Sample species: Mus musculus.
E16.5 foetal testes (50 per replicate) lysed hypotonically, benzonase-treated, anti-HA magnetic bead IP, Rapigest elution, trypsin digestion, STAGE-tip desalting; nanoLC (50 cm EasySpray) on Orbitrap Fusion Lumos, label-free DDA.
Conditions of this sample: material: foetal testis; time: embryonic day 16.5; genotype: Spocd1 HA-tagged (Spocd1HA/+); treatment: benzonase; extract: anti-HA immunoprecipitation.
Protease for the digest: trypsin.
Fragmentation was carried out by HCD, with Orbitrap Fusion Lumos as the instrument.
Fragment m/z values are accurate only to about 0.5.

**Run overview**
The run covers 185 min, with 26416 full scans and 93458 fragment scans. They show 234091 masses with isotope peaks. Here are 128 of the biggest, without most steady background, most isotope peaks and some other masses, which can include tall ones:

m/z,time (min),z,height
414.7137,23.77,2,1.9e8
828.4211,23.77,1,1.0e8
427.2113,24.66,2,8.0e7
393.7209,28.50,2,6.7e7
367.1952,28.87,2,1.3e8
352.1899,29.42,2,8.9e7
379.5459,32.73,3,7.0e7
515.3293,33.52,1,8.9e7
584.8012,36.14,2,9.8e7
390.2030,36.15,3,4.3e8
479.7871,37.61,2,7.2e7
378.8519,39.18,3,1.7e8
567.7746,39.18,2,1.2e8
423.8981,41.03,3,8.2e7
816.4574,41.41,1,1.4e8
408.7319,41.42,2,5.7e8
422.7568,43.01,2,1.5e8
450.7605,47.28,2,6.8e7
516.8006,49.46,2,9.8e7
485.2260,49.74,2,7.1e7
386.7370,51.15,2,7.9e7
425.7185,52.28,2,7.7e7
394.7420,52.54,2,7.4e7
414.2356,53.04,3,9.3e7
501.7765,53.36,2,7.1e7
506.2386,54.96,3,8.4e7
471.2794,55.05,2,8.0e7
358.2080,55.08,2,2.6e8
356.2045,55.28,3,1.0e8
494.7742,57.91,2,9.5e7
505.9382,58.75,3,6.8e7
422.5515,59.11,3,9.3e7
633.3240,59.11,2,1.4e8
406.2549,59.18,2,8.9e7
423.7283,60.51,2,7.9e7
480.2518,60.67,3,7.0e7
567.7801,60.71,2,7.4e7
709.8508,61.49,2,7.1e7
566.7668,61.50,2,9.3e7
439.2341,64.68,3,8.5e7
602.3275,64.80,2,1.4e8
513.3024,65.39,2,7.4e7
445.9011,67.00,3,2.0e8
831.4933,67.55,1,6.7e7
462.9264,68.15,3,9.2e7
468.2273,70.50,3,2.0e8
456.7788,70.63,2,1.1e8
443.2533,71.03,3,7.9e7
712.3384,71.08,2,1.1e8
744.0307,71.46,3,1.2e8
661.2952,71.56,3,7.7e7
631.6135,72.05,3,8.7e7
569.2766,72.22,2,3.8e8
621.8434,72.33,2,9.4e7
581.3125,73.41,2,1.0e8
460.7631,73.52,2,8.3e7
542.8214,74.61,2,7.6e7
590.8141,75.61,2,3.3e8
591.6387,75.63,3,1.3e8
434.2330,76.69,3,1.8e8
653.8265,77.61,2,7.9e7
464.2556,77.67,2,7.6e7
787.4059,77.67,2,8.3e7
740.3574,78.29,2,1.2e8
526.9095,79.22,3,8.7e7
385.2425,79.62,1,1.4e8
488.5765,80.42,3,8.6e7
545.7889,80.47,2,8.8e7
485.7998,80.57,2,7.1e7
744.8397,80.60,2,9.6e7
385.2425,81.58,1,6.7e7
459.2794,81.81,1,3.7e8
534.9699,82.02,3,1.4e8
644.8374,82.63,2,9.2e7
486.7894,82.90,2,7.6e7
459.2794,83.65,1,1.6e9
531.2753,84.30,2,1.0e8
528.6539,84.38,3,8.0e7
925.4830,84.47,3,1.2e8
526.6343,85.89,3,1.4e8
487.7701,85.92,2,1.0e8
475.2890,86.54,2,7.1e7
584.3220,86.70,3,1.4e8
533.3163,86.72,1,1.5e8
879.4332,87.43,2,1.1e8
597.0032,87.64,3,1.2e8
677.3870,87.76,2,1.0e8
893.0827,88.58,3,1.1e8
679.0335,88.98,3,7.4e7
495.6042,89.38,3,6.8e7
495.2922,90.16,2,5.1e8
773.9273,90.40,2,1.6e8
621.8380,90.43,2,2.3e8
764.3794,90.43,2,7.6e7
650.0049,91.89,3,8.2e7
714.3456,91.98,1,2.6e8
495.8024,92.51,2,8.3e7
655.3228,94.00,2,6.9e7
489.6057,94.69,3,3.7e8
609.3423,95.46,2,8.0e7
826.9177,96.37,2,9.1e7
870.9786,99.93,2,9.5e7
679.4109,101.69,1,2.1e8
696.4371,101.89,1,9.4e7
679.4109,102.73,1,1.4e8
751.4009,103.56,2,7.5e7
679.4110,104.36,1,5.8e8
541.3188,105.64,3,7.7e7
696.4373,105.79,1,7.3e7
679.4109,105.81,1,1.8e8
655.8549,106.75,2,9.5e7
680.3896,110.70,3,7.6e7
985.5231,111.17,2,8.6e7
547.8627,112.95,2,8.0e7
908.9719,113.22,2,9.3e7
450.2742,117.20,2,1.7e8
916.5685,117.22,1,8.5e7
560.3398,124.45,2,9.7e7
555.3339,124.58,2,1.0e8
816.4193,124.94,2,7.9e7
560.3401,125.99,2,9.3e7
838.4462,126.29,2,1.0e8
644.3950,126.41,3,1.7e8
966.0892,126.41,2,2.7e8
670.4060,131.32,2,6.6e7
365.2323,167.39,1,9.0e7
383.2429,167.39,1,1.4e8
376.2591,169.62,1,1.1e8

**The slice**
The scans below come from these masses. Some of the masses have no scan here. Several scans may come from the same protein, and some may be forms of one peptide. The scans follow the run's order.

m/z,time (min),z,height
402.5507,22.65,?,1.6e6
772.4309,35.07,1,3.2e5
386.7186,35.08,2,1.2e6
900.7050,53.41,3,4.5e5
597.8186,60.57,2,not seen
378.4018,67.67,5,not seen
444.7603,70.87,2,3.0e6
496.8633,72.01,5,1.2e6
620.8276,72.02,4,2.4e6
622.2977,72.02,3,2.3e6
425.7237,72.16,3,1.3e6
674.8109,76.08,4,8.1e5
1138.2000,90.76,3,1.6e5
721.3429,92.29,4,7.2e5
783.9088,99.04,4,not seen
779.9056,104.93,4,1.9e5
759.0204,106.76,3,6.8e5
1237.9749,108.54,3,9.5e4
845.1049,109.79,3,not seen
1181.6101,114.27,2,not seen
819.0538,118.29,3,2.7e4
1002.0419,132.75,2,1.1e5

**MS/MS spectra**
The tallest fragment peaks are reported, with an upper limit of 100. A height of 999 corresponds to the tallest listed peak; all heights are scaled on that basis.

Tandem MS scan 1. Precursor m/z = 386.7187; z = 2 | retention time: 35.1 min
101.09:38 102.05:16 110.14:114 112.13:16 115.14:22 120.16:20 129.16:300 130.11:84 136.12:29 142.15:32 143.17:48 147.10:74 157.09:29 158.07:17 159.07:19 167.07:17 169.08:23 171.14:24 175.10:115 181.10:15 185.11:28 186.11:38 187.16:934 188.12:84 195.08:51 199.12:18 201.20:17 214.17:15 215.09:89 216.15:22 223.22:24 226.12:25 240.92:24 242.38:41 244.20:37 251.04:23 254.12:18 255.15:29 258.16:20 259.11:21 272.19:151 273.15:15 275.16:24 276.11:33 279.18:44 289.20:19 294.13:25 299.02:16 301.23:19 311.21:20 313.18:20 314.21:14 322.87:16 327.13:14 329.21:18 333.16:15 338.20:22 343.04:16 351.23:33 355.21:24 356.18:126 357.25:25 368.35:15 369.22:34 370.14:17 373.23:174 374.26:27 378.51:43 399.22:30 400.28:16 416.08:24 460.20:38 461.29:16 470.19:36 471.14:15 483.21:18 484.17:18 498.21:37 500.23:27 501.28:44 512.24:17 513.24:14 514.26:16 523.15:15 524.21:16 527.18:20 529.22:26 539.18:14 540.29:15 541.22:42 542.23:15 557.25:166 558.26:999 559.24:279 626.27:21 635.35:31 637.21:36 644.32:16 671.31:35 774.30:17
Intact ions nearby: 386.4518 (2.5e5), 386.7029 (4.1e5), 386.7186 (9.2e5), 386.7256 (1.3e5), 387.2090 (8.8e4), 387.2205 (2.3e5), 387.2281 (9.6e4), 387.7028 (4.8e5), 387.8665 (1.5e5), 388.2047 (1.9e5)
Fragment ions: 157.09 (y1-H2O), 175.10 (y1), 187.16 (a2), 215.09 (b2), 244.20 (a3), 258.16 (y2-H2O), 259.11 (y2-NH3), 272.19 (b3), 276.11 (y2), 355.21 (y3-H2O), 356.18 (y3-NH3), 357.25 (y3-NH3 13C), 373.23 (y3), 374.26 (y3 13C), 501.28 (y4), 541.22 (y5-NH3), 542.23 (y5-NH3 13C), 558.26 (y5), 559.24 (y5 13C), 671.31 (y6)
Best hit: TIGQPTR
Assignment confidence: 0.99
Other contenders: -
Source protein: Piwi-like protein 2 (Piwil2, Q8CDG1)

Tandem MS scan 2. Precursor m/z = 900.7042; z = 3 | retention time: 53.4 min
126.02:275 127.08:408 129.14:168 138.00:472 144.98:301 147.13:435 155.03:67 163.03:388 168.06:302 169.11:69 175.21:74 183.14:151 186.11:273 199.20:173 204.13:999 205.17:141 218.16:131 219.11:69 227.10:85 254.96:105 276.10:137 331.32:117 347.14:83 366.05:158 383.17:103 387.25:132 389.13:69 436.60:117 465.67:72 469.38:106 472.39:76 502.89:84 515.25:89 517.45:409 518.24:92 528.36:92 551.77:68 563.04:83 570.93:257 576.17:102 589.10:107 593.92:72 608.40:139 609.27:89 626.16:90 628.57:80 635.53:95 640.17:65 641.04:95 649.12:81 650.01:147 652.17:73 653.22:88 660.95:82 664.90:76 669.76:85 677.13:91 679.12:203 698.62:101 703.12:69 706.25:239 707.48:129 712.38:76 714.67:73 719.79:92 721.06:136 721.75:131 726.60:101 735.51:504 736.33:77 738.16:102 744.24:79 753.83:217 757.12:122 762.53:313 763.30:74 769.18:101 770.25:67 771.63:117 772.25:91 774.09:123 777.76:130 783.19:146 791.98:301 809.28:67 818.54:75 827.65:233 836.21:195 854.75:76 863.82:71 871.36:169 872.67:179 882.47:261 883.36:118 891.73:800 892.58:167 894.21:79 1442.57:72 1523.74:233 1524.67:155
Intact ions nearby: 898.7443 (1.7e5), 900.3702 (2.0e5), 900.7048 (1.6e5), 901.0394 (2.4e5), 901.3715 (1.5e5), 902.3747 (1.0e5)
Fragment ions: none
Best hit: not identified

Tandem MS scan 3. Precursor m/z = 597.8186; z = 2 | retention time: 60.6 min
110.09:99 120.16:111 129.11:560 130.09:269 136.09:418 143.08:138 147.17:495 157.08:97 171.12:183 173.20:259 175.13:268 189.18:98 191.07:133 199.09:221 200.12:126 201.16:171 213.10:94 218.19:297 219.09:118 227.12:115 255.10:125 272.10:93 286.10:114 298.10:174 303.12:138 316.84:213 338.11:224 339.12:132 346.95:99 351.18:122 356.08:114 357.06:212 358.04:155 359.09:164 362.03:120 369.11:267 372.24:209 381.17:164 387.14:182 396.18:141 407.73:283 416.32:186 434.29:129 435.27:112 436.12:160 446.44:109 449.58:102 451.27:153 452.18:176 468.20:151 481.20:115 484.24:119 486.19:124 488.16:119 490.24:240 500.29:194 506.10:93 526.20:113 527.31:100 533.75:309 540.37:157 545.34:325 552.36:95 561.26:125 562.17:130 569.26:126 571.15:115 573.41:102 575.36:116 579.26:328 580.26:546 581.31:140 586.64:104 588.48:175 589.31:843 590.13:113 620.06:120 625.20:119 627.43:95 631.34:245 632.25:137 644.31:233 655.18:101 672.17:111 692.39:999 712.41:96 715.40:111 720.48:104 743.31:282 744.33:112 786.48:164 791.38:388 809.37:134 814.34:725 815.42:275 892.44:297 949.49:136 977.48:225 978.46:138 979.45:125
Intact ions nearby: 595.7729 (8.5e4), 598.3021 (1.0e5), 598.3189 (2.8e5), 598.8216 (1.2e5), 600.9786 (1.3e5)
Fragment ions: 129.11 (a1), 136.09 (imm. Y), 147.17 (y1), 218.19 (y2), 381.17 (y3), 452.18 (y4), 644.31 (b5), 743.31 (b6), 744.33 (b6 13C), 814.34 (b7), 815.42 (b7 13C), 977.48 (b8), 978.46 (b8 13C)
Best hit: RMENLVAYAK
Assignment confidence: 0.80
Other contenders: -
Source protein: Histone lysine acetyltransferase CREBBP (Crebbp, P45481), if the peptide is right

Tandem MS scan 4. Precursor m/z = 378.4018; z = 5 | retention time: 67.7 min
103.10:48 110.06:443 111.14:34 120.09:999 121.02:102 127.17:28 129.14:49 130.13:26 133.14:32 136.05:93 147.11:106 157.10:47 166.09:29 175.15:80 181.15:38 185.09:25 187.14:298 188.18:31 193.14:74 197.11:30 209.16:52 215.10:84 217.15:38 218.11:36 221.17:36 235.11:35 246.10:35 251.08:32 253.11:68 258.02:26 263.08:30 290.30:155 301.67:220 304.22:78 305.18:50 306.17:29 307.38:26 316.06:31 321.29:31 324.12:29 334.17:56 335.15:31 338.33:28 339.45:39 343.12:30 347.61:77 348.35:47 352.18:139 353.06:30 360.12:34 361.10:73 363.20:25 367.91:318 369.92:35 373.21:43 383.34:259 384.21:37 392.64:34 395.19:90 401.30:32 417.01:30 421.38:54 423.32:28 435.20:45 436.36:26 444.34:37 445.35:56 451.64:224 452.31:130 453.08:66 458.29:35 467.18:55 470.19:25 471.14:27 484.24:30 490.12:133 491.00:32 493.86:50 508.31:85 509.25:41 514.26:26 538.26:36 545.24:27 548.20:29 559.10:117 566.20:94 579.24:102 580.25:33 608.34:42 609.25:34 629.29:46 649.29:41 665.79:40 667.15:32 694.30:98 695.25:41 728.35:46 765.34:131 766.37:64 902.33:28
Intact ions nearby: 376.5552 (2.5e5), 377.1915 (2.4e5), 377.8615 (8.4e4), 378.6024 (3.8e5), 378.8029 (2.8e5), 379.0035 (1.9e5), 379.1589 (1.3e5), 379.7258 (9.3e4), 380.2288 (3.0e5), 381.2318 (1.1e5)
Fragment ions: 110.06 (imm. H), 120.09 (imm. F), 175.15 (y1), 352.18 (b7(2+)), 361.10 (y2), 383.34 (y5(2+)), 451.64 (y6(2+)), 490.12 (y3-H2O), 491.00 (y3-H2O 13C), 508.31 (y3), 694.30 (y4), 695.25 (y4 13C), 765.34 (y5), 766.37 (y5 13C)
Best hit: IITVM(ox)GARQHAWFWR
Assignment confidence: 0.95
Other contenders: -
Source protein: RIB43A domain with coiled-coils 2 (Ribc2, A0A2R8VJV6)

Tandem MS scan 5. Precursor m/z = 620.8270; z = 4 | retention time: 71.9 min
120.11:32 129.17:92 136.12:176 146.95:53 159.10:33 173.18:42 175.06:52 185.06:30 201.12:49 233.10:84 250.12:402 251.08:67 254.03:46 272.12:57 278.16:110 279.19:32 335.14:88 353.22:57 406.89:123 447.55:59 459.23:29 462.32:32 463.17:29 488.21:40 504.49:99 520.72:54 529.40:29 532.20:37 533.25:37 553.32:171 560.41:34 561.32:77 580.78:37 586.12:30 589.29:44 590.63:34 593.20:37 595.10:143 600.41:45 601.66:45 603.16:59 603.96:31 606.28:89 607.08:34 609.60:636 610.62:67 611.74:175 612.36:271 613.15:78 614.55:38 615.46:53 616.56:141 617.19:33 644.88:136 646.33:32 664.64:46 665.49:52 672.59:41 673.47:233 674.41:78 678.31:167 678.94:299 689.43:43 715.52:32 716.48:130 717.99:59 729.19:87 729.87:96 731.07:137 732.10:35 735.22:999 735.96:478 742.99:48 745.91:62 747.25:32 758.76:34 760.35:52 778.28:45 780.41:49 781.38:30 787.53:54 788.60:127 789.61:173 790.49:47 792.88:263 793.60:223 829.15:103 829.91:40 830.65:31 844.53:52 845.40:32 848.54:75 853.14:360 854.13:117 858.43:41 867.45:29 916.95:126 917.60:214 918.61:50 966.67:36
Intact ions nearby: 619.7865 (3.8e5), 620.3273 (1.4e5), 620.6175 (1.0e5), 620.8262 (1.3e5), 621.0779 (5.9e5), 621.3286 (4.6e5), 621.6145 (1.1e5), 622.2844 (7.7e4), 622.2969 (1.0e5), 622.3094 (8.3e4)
Fragment ions: 136.12 (imm. Y), 175.06 (y1), 250.12 (a2), 278.16 (b2), 335.14 (b3), 406.89 (y10(3+)), 488.21 (y4), 504.49 (y8(2+)), 609.60 (y10(2+)), 611.74 (y15(3+)), 616.56 (precursor-H2O(4+)), 644.88 (y16(3+)), 673.47 (y11(2+)), 731.07 (y12(2+)), 735.22 (y19(3+)), 788.60 (y13(2+)), 789.61 (y20(3+)), 853.14 (y14(2+)), 916.95 (y15(2+))
Best hit: NYGITVKEDDQPLLIHRPSER
Assignment confidence: 0.99
Other contenders: -
Source protein: Piwi-like protein 2 (Piwil2, Q8CDG1)

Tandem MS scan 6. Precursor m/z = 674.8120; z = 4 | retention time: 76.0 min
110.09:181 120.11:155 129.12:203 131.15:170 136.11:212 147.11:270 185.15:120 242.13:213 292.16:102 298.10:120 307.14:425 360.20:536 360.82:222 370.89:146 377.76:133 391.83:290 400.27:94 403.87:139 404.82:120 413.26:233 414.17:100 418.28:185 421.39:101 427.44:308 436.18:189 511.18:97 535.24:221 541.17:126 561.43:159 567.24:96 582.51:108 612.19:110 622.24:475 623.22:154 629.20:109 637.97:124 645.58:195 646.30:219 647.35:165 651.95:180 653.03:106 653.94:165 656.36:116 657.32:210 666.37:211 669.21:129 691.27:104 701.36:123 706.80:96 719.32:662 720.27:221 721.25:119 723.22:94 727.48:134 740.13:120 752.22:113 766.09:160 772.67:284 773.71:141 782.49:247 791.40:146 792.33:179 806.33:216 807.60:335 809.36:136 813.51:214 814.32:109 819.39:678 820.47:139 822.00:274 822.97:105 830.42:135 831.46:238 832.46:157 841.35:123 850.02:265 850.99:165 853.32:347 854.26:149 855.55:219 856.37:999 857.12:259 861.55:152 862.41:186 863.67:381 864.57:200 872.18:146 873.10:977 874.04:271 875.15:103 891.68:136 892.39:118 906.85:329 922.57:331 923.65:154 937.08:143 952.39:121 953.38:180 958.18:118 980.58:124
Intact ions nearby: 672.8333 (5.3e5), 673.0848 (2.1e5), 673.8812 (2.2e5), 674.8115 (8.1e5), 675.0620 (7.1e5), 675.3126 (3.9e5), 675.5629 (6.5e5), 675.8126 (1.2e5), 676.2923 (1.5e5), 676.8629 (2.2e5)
Fragment ions: 110.09 (imm. H), 120.11 (imm. F), 129.12 (y1-H2O), 136.11 (imm. Y), 147.11 (y1), 242.13 (b2), 307.14 (y2), 360.20 (y6(2+)), 391.83 (b6(2+)), 427.44 (b7(2+)), 436.18 (y3), 535.24 (y4), 622.24 (y5), 623.22 (y5 13C), 701.36 (y6-H2O), 719.32 (y6), 720.27 (y6 13C), 727.48 (y12(2+)), 791.40 (y13(2+)), 806.33 (y7), 819.39 (y20(3+)), 822.00 (b13(2+)), 853.32 (b7), 854.26 (b7 13C), 873.10 (y14(2+)), 922.57 (y15(2+)), 952.39 (b8), 953.38 (y8), 958.18 (y16(2+))
Best hit: IQC(cam)HNEAVYQYHVTFSPSVEC(cam)K
Assignment confidence: 0.99
Other contenders: -
Source protein: Piwi-like protein 2 (Piwil2, Q8CDG1)

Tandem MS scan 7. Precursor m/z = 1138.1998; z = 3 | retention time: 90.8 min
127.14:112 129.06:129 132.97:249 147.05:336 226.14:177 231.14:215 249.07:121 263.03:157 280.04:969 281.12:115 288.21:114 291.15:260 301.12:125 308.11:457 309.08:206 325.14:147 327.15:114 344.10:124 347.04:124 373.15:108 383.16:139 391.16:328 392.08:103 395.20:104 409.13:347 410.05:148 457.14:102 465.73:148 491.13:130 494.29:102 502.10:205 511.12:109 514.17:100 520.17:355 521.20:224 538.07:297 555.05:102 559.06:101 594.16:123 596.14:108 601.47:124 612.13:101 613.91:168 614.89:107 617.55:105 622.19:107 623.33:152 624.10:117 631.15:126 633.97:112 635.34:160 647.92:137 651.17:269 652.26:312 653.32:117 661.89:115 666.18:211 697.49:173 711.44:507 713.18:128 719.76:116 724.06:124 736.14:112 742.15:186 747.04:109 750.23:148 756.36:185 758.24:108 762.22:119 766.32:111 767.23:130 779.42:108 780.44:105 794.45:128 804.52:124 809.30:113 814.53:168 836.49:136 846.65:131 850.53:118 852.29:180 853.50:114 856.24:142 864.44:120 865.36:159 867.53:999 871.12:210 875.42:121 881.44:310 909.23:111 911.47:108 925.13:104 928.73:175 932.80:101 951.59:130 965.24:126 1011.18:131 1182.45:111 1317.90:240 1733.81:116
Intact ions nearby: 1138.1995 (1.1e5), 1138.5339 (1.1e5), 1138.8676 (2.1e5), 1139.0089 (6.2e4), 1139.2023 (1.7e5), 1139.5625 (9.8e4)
Fragment ions: 129.06 (y1-H2O), 132.97 (a1), 147.05 (y1), 280.04 (a2), 308.11 (b2), 391.16 (b3-H2O), 392.08 (b3-H2O 13C), 409.13 (b3), 520.17 (b4-H2O), 538.07 (b4), 651.17 (b5), 666.18 (y5), 711.44 (y12(2+)), 762.22 (b6-NH3), 779.42 (b6), 794.45 (y6), 836.49 (b7), 864.44 (y7-NH3), 867.53 (y15(2+)), 881.44 (y7), 925.13 (y16(2+)), 965.24 (b8), 1011.18 (y18(2+)), 1317.90 (y24(2+)), 1733.81 (y15)
Best hit: C(cam)FTEIQGENVTLGDDPSQPQTTISKDQFEK
Assignment confidence: 0.99
Other contenders: -
Source protein: Histone lysine acetyltransferase CREBBP (Crebbp, P45481)

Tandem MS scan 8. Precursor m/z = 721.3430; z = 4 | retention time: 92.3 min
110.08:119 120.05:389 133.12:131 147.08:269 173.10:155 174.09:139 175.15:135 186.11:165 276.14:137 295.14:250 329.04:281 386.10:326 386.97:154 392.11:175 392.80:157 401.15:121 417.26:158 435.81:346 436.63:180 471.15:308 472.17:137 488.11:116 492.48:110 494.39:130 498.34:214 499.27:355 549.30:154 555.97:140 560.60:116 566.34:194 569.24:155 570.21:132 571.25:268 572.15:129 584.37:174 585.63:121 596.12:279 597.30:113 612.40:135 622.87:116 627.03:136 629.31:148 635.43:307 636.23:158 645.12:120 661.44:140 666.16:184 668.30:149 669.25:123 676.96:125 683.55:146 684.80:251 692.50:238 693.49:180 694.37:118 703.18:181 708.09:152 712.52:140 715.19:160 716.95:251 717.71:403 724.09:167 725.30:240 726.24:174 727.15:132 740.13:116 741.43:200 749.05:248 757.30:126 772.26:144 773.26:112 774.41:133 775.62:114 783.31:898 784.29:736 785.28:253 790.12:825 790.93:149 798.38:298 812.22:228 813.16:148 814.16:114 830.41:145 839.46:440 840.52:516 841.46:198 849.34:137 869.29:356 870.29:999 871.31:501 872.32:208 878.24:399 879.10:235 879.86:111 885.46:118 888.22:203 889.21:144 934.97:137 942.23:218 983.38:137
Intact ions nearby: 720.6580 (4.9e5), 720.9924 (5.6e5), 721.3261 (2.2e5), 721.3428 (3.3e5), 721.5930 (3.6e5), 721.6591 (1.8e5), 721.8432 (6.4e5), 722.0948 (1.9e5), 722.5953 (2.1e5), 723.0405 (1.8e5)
Fragment ions: 110.08 (imm. H), 186.11 (b2), 386.10 (b4-NH3), 435.81 (y7(2+)), 571.25 (y4), 572.15 (y4 13C), 692.50 (y12(2+)), 749.05 (y13(2+)), 783.31 (y6), 798.38 (y14(2+) or b14-H2O(2+)), 870.29 (y7), 871.31 (y7 13C), 878.24 (y15(2+)), 934.97 (y16(2+)), 983.38 (y8)
Best hit: QGC(cam)GIPTHYIC(cam)VLNTANLSPDHMQR
Assignment confidence: 0.99
Other contenders: -
Source protein: Piwi-like protein 2 (Piwil2, Q8CDG1)

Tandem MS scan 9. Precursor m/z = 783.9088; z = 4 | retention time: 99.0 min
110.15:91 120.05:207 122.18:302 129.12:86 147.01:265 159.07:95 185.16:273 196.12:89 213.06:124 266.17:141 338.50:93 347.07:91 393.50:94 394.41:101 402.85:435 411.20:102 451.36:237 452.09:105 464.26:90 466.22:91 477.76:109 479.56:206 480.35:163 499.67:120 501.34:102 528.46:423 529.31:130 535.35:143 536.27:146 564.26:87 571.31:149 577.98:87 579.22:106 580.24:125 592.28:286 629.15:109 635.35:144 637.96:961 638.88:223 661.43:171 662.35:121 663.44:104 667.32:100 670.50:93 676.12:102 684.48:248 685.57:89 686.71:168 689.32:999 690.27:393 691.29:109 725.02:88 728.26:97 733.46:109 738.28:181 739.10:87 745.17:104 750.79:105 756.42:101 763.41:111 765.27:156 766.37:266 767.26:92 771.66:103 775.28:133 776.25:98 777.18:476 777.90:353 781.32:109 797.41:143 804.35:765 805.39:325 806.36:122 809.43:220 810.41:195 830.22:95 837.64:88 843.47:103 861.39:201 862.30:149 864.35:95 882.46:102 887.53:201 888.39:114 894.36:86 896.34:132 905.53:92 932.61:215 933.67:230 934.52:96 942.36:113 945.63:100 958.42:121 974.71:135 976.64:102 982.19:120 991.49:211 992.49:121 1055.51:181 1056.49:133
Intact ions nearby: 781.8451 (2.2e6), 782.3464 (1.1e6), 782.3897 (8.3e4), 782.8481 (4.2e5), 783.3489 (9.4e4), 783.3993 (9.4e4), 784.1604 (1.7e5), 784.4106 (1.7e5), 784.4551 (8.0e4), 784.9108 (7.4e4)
Fragment ions: 110.15 (imm. H), 213.06 (b2), 402.85 (b7(2+)), 451.36 (b8(2+) or y3), 466.22 (b4), 528.46 (y9(2+)), 579.22 (b5), 777.18 (y22(3+)), 777.90 (b15(2+)), 804.35 (b7), 805.39 (b7 13C), 861.39 (y7), 932.61 (y17(2+)), 958.42 (y8), 982.19 (b19(2+)), 1055.51 (y9), 1056.49 (y9 13C)
Best hit: DPPRLPQPPALSPTSLHSADPPPVLTM(ox)ER
Assignment confidence: 0.99
Other contenders: -
Source protein: Piwi-like protein 2 (Piwil2, Q8CDG1)

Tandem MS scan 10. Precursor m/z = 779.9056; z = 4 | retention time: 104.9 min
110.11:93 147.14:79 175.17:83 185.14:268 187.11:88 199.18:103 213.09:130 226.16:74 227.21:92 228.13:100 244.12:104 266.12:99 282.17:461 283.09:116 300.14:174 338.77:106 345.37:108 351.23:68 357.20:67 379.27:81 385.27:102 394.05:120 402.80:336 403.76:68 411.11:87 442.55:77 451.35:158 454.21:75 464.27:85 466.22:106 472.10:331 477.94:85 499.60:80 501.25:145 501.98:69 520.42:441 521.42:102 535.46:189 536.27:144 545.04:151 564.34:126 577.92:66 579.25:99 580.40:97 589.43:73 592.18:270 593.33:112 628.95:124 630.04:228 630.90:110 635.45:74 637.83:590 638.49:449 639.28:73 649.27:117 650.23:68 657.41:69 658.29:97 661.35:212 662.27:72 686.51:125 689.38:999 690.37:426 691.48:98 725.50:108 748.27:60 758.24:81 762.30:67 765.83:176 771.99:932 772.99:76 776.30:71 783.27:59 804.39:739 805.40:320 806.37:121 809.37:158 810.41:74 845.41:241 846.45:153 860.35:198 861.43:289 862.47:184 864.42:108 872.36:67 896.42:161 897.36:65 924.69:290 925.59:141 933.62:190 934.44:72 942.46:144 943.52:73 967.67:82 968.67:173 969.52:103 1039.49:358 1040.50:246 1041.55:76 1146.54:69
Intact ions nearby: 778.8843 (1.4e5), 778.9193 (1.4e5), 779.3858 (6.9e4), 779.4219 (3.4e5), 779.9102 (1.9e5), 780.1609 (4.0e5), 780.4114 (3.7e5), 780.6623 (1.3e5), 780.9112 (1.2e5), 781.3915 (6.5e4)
Against scan 9, this peptide measures about 16.01 Da lighter. Recurring here: scan 9's b2, b4, b5, b7 and b7(2+). Moved by the same mass, divided by the ion's charge: scan 9's y7 to 845.41, y8 to 942.46, y9 to 1039.49, y9(2+) to 520.42, y17(2+) to 924.69.
Fragment ions: 110.11 (imm. H), 175.17 (y1), 185.14 (a2), 213.09 (b2), 282.17 (a3), 338.77 (b6(2+)), 402.80 (b7(2+)), 451.35 (b8(2+)), 466.22 (b4), 472.10 (y8(2+)), 520.42 (y9(2+)), 535.46 (b10(2+)), 577.92 (y10(2+)), 579.25 (b5), 635.45 (b12(2+)), 649.27 (y5), 658.29 (b6-H2O), 725.50 (y13(2+) or b14-H2O(2+)), 748.27 (y6), 771.99 (y22(3+)), 804.39 (b7), 805.40 (b7 13C), 845.41 (y7), 846.45 (y7 13C), 924.69 (y17(2+)), 942.46 (y8), 943.52 (y8 13C), 1039.49 (y9), 1040.50 (y9 13C)
Best hit: DPPRLPQPPALSPTSLHSADPPPVLTMER
Assignment confidence: 0.90
Other contenders: -
Source protein: Piwi-like protein 2 (Piwil2, Q8CDG1)

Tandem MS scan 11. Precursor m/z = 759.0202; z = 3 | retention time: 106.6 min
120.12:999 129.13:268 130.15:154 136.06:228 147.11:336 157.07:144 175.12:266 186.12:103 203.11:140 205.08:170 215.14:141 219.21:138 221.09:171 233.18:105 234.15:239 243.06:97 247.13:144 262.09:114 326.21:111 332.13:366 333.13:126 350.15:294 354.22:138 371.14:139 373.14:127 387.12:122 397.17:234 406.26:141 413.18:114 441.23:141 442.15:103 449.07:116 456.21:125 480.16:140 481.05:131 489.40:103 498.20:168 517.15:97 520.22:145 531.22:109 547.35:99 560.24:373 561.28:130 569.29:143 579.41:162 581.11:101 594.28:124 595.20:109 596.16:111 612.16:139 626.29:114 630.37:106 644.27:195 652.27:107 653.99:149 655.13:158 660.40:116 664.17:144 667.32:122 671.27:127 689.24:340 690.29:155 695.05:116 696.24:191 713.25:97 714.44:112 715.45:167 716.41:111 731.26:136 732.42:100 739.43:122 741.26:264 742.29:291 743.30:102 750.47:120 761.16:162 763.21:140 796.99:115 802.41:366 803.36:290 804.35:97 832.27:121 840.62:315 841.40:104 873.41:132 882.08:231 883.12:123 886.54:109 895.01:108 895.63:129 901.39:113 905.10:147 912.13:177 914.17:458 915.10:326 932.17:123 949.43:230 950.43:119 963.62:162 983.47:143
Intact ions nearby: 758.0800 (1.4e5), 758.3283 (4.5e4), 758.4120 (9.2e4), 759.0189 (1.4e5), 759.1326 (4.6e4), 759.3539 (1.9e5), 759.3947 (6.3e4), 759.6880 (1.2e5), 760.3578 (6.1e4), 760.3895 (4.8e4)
Fragment ions: 120.12 (imm. F), 129.13 (y1-H2O), 136.06 (imm. Y), 147.11 (y1), 203.11 (b2), 234.15 (y2), 332.13 (b3-H2O), 350.15 (b3), 397.17 (y3), 560.24 (y4), 561.28 (y4 13C), 596.16 (b5), 671.27 (y5-H2O), 689.24 (y5), 690.29 (y5 13C), 739.43 (y12(2+)), 796.99 (y13(2+)), 802.41 (y6), 840.62 (y14(2+)), 914.17 (y15(2+)), 949.43 (y7), 950.43 (y7 13C), 963.62 (y16(2+)), 983.47 (b9)
Best hit: DSFVM(ox)SDGKEITFLEYYSK
Assignment confidence: 0.99
Other contenders: -
Source protein: Piwi-like protein 2 (Piwil2, Q8CDG1)

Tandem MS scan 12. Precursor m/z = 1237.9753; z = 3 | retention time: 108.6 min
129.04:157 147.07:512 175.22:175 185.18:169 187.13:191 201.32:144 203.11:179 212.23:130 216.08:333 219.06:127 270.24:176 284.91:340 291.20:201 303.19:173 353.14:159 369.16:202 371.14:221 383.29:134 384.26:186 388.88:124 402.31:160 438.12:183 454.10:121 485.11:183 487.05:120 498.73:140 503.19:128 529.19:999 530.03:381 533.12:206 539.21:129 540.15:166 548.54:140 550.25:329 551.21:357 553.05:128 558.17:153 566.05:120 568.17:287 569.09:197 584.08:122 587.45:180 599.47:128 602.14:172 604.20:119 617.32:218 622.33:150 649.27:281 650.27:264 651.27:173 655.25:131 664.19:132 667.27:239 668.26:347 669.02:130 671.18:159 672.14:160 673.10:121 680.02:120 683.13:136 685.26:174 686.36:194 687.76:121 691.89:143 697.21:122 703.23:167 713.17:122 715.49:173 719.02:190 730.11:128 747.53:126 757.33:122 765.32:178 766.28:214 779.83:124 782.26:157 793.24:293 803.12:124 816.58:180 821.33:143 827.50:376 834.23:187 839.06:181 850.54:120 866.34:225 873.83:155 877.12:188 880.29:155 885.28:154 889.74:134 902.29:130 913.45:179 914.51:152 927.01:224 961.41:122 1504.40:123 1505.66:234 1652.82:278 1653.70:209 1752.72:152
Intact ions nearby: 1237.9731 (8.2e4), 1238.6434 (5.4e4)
Fragment ions: 175.22 (y1), 216.08 (b2), 303.19 (y2 or b3), 402.31 (b4), 485.11 (b5-H2O), 503.19 (b5), 529.19 (y4), 530.03 (y4 13C), 604.20 (b6), 685.26 (b7-H2O), 686.36 (b7-NH3), 703.23 (b7), 715.49 (y6), 816.58 (y7), 913.45 (y8), 961.41 (y19(2+)), 1504.40 (y29(2+)), 1652.82 (y16), 1653.70 (y16 13C)
Best hit: NTSVTTVPNMSQLQTSVGIVPTQAIATGPTADPEKR with an M+2 precursor
Assignment confidence: 0.85
Other contenders: -
Source protein: Histone lysine acetyltransferase CREBBP (Crebbp, P45481)

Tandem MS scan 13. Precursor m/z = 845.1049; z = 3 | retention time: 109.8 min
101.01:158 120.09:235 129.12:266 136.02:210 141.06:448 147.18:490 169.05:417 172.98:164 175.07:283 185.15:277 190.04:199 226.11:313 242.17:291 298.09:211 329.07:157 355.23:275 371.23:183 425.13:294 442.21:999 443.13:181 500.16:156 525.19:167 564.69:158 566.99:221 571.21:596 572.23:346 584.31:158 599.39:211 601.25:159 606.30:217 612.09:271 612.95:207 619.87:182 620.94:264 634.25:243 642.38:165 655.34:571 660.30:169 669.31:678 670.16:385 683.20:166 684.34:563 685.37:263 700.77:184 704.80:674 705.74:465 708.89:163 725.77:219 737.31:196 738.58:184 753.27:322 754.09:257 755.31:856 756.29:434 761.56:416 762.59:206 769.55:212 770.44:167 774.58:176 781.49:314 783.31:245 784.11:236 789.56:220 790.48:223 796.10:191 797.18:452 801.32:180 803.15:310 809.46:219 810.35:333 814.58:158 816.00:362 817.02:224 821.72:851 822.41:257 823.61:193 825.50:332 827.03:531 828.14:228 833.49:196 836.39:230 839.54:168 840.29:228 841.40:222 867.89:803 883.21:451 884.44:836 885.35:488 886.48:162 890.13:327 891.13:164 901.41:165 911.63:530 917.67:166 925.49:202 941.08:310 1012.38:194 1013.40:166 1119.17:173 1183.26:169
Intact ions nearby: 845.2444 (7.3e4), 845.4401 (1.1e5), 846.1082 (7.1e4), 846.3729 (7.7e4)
Fragment ions: 141.06 (a2), 169.05 (b2), 175.07 (y1), 442.21 (y4), 443.13 (y4 13C), 525.19 (b7), 571.21 (y5), 584.31 (b12(2+)), 655.34 (y12(2+)), 660.30 (b14-H2O(2+)), 669.31 (b14(2+)), 684.34 (y6), 685.37 (y6 13C), 704.80 (b15(2+)), 755.31 (y7), 756.29 (y7 13C), 761.56 (b16(2+)), 821.72 (y24(3+)), 825.50 (b17(2+)), 883.21 (y16(2+)), 884.44 (y8), 885.35 (y8 13C), 890.13 (b18(2+)), 925.49 (b19(2+) or b10), 1012.38 (y9), 1119.17 (y22(2+)), 1183.26 (y23(2+))
Best hit: APQGGGGEDRELGLALQEALEPAVR
Assignment confidence: 0.99
Other contenders: -
Source protein: Exosome complex component MTR3 (Exosc6, Q8BTW3)

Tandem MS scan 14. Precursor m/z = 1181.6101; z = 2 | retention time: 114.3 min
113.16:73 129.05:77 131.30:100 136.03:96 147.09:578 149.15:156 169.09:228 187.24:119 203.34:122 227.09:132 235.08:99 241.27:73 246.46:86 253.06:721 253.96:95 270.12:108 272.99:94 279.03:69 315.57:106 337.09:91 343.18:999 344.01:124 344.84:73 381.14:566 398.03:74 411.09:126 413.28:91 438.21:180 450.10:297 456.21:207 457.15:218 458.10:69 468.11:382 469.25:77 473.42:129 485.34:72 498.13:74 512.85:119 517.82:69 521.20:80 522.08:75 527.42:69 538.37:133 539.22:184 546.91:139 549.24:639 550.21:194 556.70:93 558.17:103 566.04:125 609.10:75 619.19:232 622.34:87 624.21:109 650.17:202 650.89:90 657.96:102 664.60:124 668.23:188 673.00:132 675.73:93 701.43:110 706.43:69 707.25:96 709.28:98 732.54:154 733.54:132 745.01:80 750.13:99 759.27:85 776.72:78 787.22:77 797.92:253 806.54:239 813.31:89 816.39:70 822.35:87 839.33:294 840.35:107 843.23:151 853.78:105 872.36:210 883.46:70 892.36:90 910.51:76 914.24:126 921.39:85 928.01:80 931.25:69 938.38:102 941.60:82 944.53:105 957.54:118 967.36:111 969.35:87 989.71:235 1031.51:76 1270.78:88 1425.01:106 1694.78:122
Fragment ions: 129.05 (y1-H2O), 136.03 (imm. Y), 147.09 (y1), 235.08 (b2-H2O), 253.06 (b2), 343.18 (y3), 381.14 (b3), 438.21 (y4-H2O), 450.10 (b4-H2O), 456.21 (y4), 468.11 (b4), 469.25 (b4 13C), 539.22 (a5), 549.24 (b5-H2O), 650.17 (b6-H2O), 668.23 (b6), 707.25 (b7-H2O), 732.54 (y6), 822.35 (b8-NH3), 839.33 (b8), 840.35 (b8 13C), 910.51 (a9), 921.39 (b9-NH3), 938.38 (b9), 989.71 (y9)
Best hit: DHQSVTGNVTAFDGSILYLPVK with an M+1 precursor
Assignment confidence: 0.99
Other contenders: -
Source protein: Piwi-like protein 2 (Piwil2, Q8CDG1)

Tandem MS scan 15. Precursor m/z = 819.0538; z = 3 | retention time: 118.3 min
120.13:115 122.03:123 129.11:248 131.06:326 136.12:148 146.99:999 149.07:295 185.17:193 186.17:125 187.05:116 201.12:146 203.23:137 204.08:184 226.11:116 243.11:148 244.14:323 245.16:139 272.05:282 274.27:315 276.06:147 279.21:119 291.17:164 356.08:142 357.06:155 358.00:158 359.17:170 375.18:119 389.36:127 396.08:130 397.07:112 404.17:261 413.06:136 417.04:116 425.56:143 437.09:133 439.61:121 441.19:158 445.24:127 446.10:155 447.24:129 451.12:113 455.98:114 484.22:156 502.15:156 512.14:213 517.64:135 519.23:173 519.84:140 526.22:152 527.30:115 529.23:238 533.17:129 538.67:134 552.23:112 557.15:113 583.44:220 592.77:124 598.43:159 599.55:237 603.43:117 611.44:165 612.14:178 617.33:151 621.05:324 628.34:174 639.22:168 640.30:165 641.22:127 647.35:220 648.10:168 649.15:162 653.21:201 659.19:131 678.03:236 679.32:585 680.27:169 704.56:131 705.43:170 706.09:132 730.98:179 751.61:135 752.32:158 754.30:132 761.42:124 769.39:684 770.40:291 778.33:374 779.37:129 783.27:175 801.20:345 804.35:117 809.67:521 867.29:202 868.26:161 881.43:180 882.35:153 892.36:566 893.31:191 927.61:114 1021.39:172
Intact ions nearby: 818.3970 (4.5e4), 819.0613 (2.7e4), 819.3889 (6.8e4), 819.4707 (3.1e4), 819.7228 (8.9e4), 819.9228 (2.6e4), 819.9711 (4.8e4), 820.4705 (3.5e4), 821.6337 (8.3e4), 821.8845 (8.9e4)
Fragment ions: 136.12 (imm. Y), 146.99 (y1), 204.08 (y2), 291.17 (y3), 404.17 (y4), 437.09 (b3), 519.23 (y5), 617.33 (y11(2+)), 653.21 (b5), 679.32 (y6), 680.27 (y6 13C), 752.32 (b6), 778.33 (y7), 779.37 (y7 13C), 892.36 (y8), 893.31 (y8 13C), 1021.39 (y9)
Best hit: IC(cam)YTDVEGNLGVLENVC(cam)DLSGK
Assignment confidence: 0.99
Other contenders: -
Source protein: WD repeat and HMG-box DNA-binding protein 1 (Wdhd1, P59328)

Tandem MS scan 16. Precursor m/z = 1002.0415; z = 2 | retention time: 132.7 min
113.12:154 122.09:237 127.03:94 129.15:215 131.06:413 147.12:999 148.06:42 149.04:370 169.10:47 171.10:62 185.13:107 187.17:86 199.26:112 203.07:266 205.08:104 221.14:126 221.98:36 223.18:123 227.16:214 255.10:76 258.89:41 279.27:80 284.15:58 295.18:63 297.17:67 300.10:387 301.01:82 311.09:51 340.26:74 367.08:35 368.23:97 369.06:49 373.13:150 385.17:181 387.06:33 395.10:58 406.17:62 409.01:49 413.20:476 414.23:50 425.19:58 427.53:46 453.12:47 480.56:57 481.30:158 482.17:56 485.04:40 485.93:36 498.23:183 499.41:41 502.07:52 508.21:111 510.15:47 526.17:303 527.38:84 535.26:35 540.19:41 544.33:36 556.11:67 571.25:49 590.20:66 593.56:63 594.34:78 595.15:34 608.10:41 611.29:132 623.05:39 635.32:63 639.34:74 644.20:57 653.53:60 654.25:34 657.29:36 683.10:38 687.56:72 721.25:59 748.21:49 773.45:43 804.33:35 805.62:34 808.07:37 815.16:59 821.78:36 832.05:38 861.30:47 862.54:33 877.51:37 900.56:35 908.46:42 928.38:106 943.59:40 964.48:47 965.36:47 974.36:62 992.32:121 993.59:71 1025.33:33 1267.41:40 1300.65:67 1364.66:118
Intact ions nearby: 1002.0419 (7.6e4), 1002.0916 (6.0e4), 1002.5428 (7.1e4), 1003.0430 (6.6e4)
Fragment ions: 129.15 (y1-H2O), 147.12 (y1), 169.10 (b2-H2O), 187.17 (b2), 300.10 (b3), 373.13 (y3), 385.17 (a4), 395.10 (b4-H2O), 413.20 (b4), 414.23 (b4 13C), 498.23 (a5), 508.21 (b5-H2O), 526.17 (b5), 611.29 (a6), 639.34 (b6), 1364.66 (y12)
Best hit: GEILLLPELSFM(ox)TGIPEK
Assignment confidence: 0.99
Other contenders: -
Source protein: Piwi-like protein 2 (Piwil2, Q8CDG1)

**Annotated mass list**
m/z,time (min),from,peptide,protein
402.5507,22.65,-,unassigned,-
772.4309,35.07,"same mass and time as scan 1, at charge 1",TIGQPTR,Piwil2
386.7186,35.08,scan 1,TIGQPTR,Piwil2
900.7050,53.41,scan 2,unassigned,-
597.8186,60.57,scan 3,RMENLVAYAK (uncertain),"Crebbp, if the peptide is right"
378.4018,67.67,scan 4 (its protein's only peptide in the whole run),IITVM(ox)GARQHAWFWR,Ribc2 (rests on one peptide)
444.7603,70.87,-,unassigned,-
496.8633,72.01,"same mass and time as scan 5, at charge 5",NYGITVKEDDQPLLIHRPSER,Piwil2
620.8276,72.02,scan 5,NYGITVKEDDQPLLIHRPSER,Piwil2
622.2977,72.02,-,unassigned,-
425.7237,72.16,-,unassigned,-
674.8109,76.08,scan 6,IQC(cam)HNEAVYQYHVTFSPSVEC(cam)K,Piwil2
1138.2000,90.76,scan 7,C(cam)FTEIQGENVTLGDDPSQPQTTISKDQFEK,Crebbp
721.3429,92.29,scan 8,QGC(cam)GIPTHYIC(cam)VLNTANLSPDHMQR,Piwil2
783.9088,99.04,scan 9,DPPRLPQPPALSPTSLHSADPPPVLTM(ox)ER,Piwil2
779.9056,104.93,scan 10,DPPRLPQPPALSPTSLHSADPPPVLTMER,Piwil2
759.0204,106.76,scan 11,DSFVM(ox)SDGKEITFLEYYSK,Piwil2
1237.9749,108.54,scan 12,NTSVTTVPNMSQLQTSVGIVPTQAIATGPTADPEKR with an M+2 precursor,Crebbp
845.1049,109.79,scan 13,APQGGGGEDRELGLALQEALEPAVR,Exosc6
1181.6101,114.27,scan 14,DHQSVTGNVTAFDGSILYLPVK with an M+1 precursor,Piwil2
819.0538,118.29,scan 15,IC(cam)YTDVEGNLGVLENVC(cam)DLSGK,Wdhd1
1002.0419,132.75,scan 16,GEILLLPELSFM(ox)TGIPEK,Piwil2

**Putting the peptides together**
- Scans 1, 5, 6, 8, 9, 10, 11, 14 and 16: 8 peptides of Piwi-like protein 2 (Piwil2, Q8CDG1). These scans cover residues 178-206, 231-252, 261-282, 438-477, 487-504, 701-707 and 896-920 of its 971 residues.
- Scans 7 and 12: 2 peptides of Histone lysine acetyltransferase CREBBP (Crebbp, P45481). These scans cover residues 315-350 and 1241-1270 of its 2441 residues. Scan 3 may belong here too.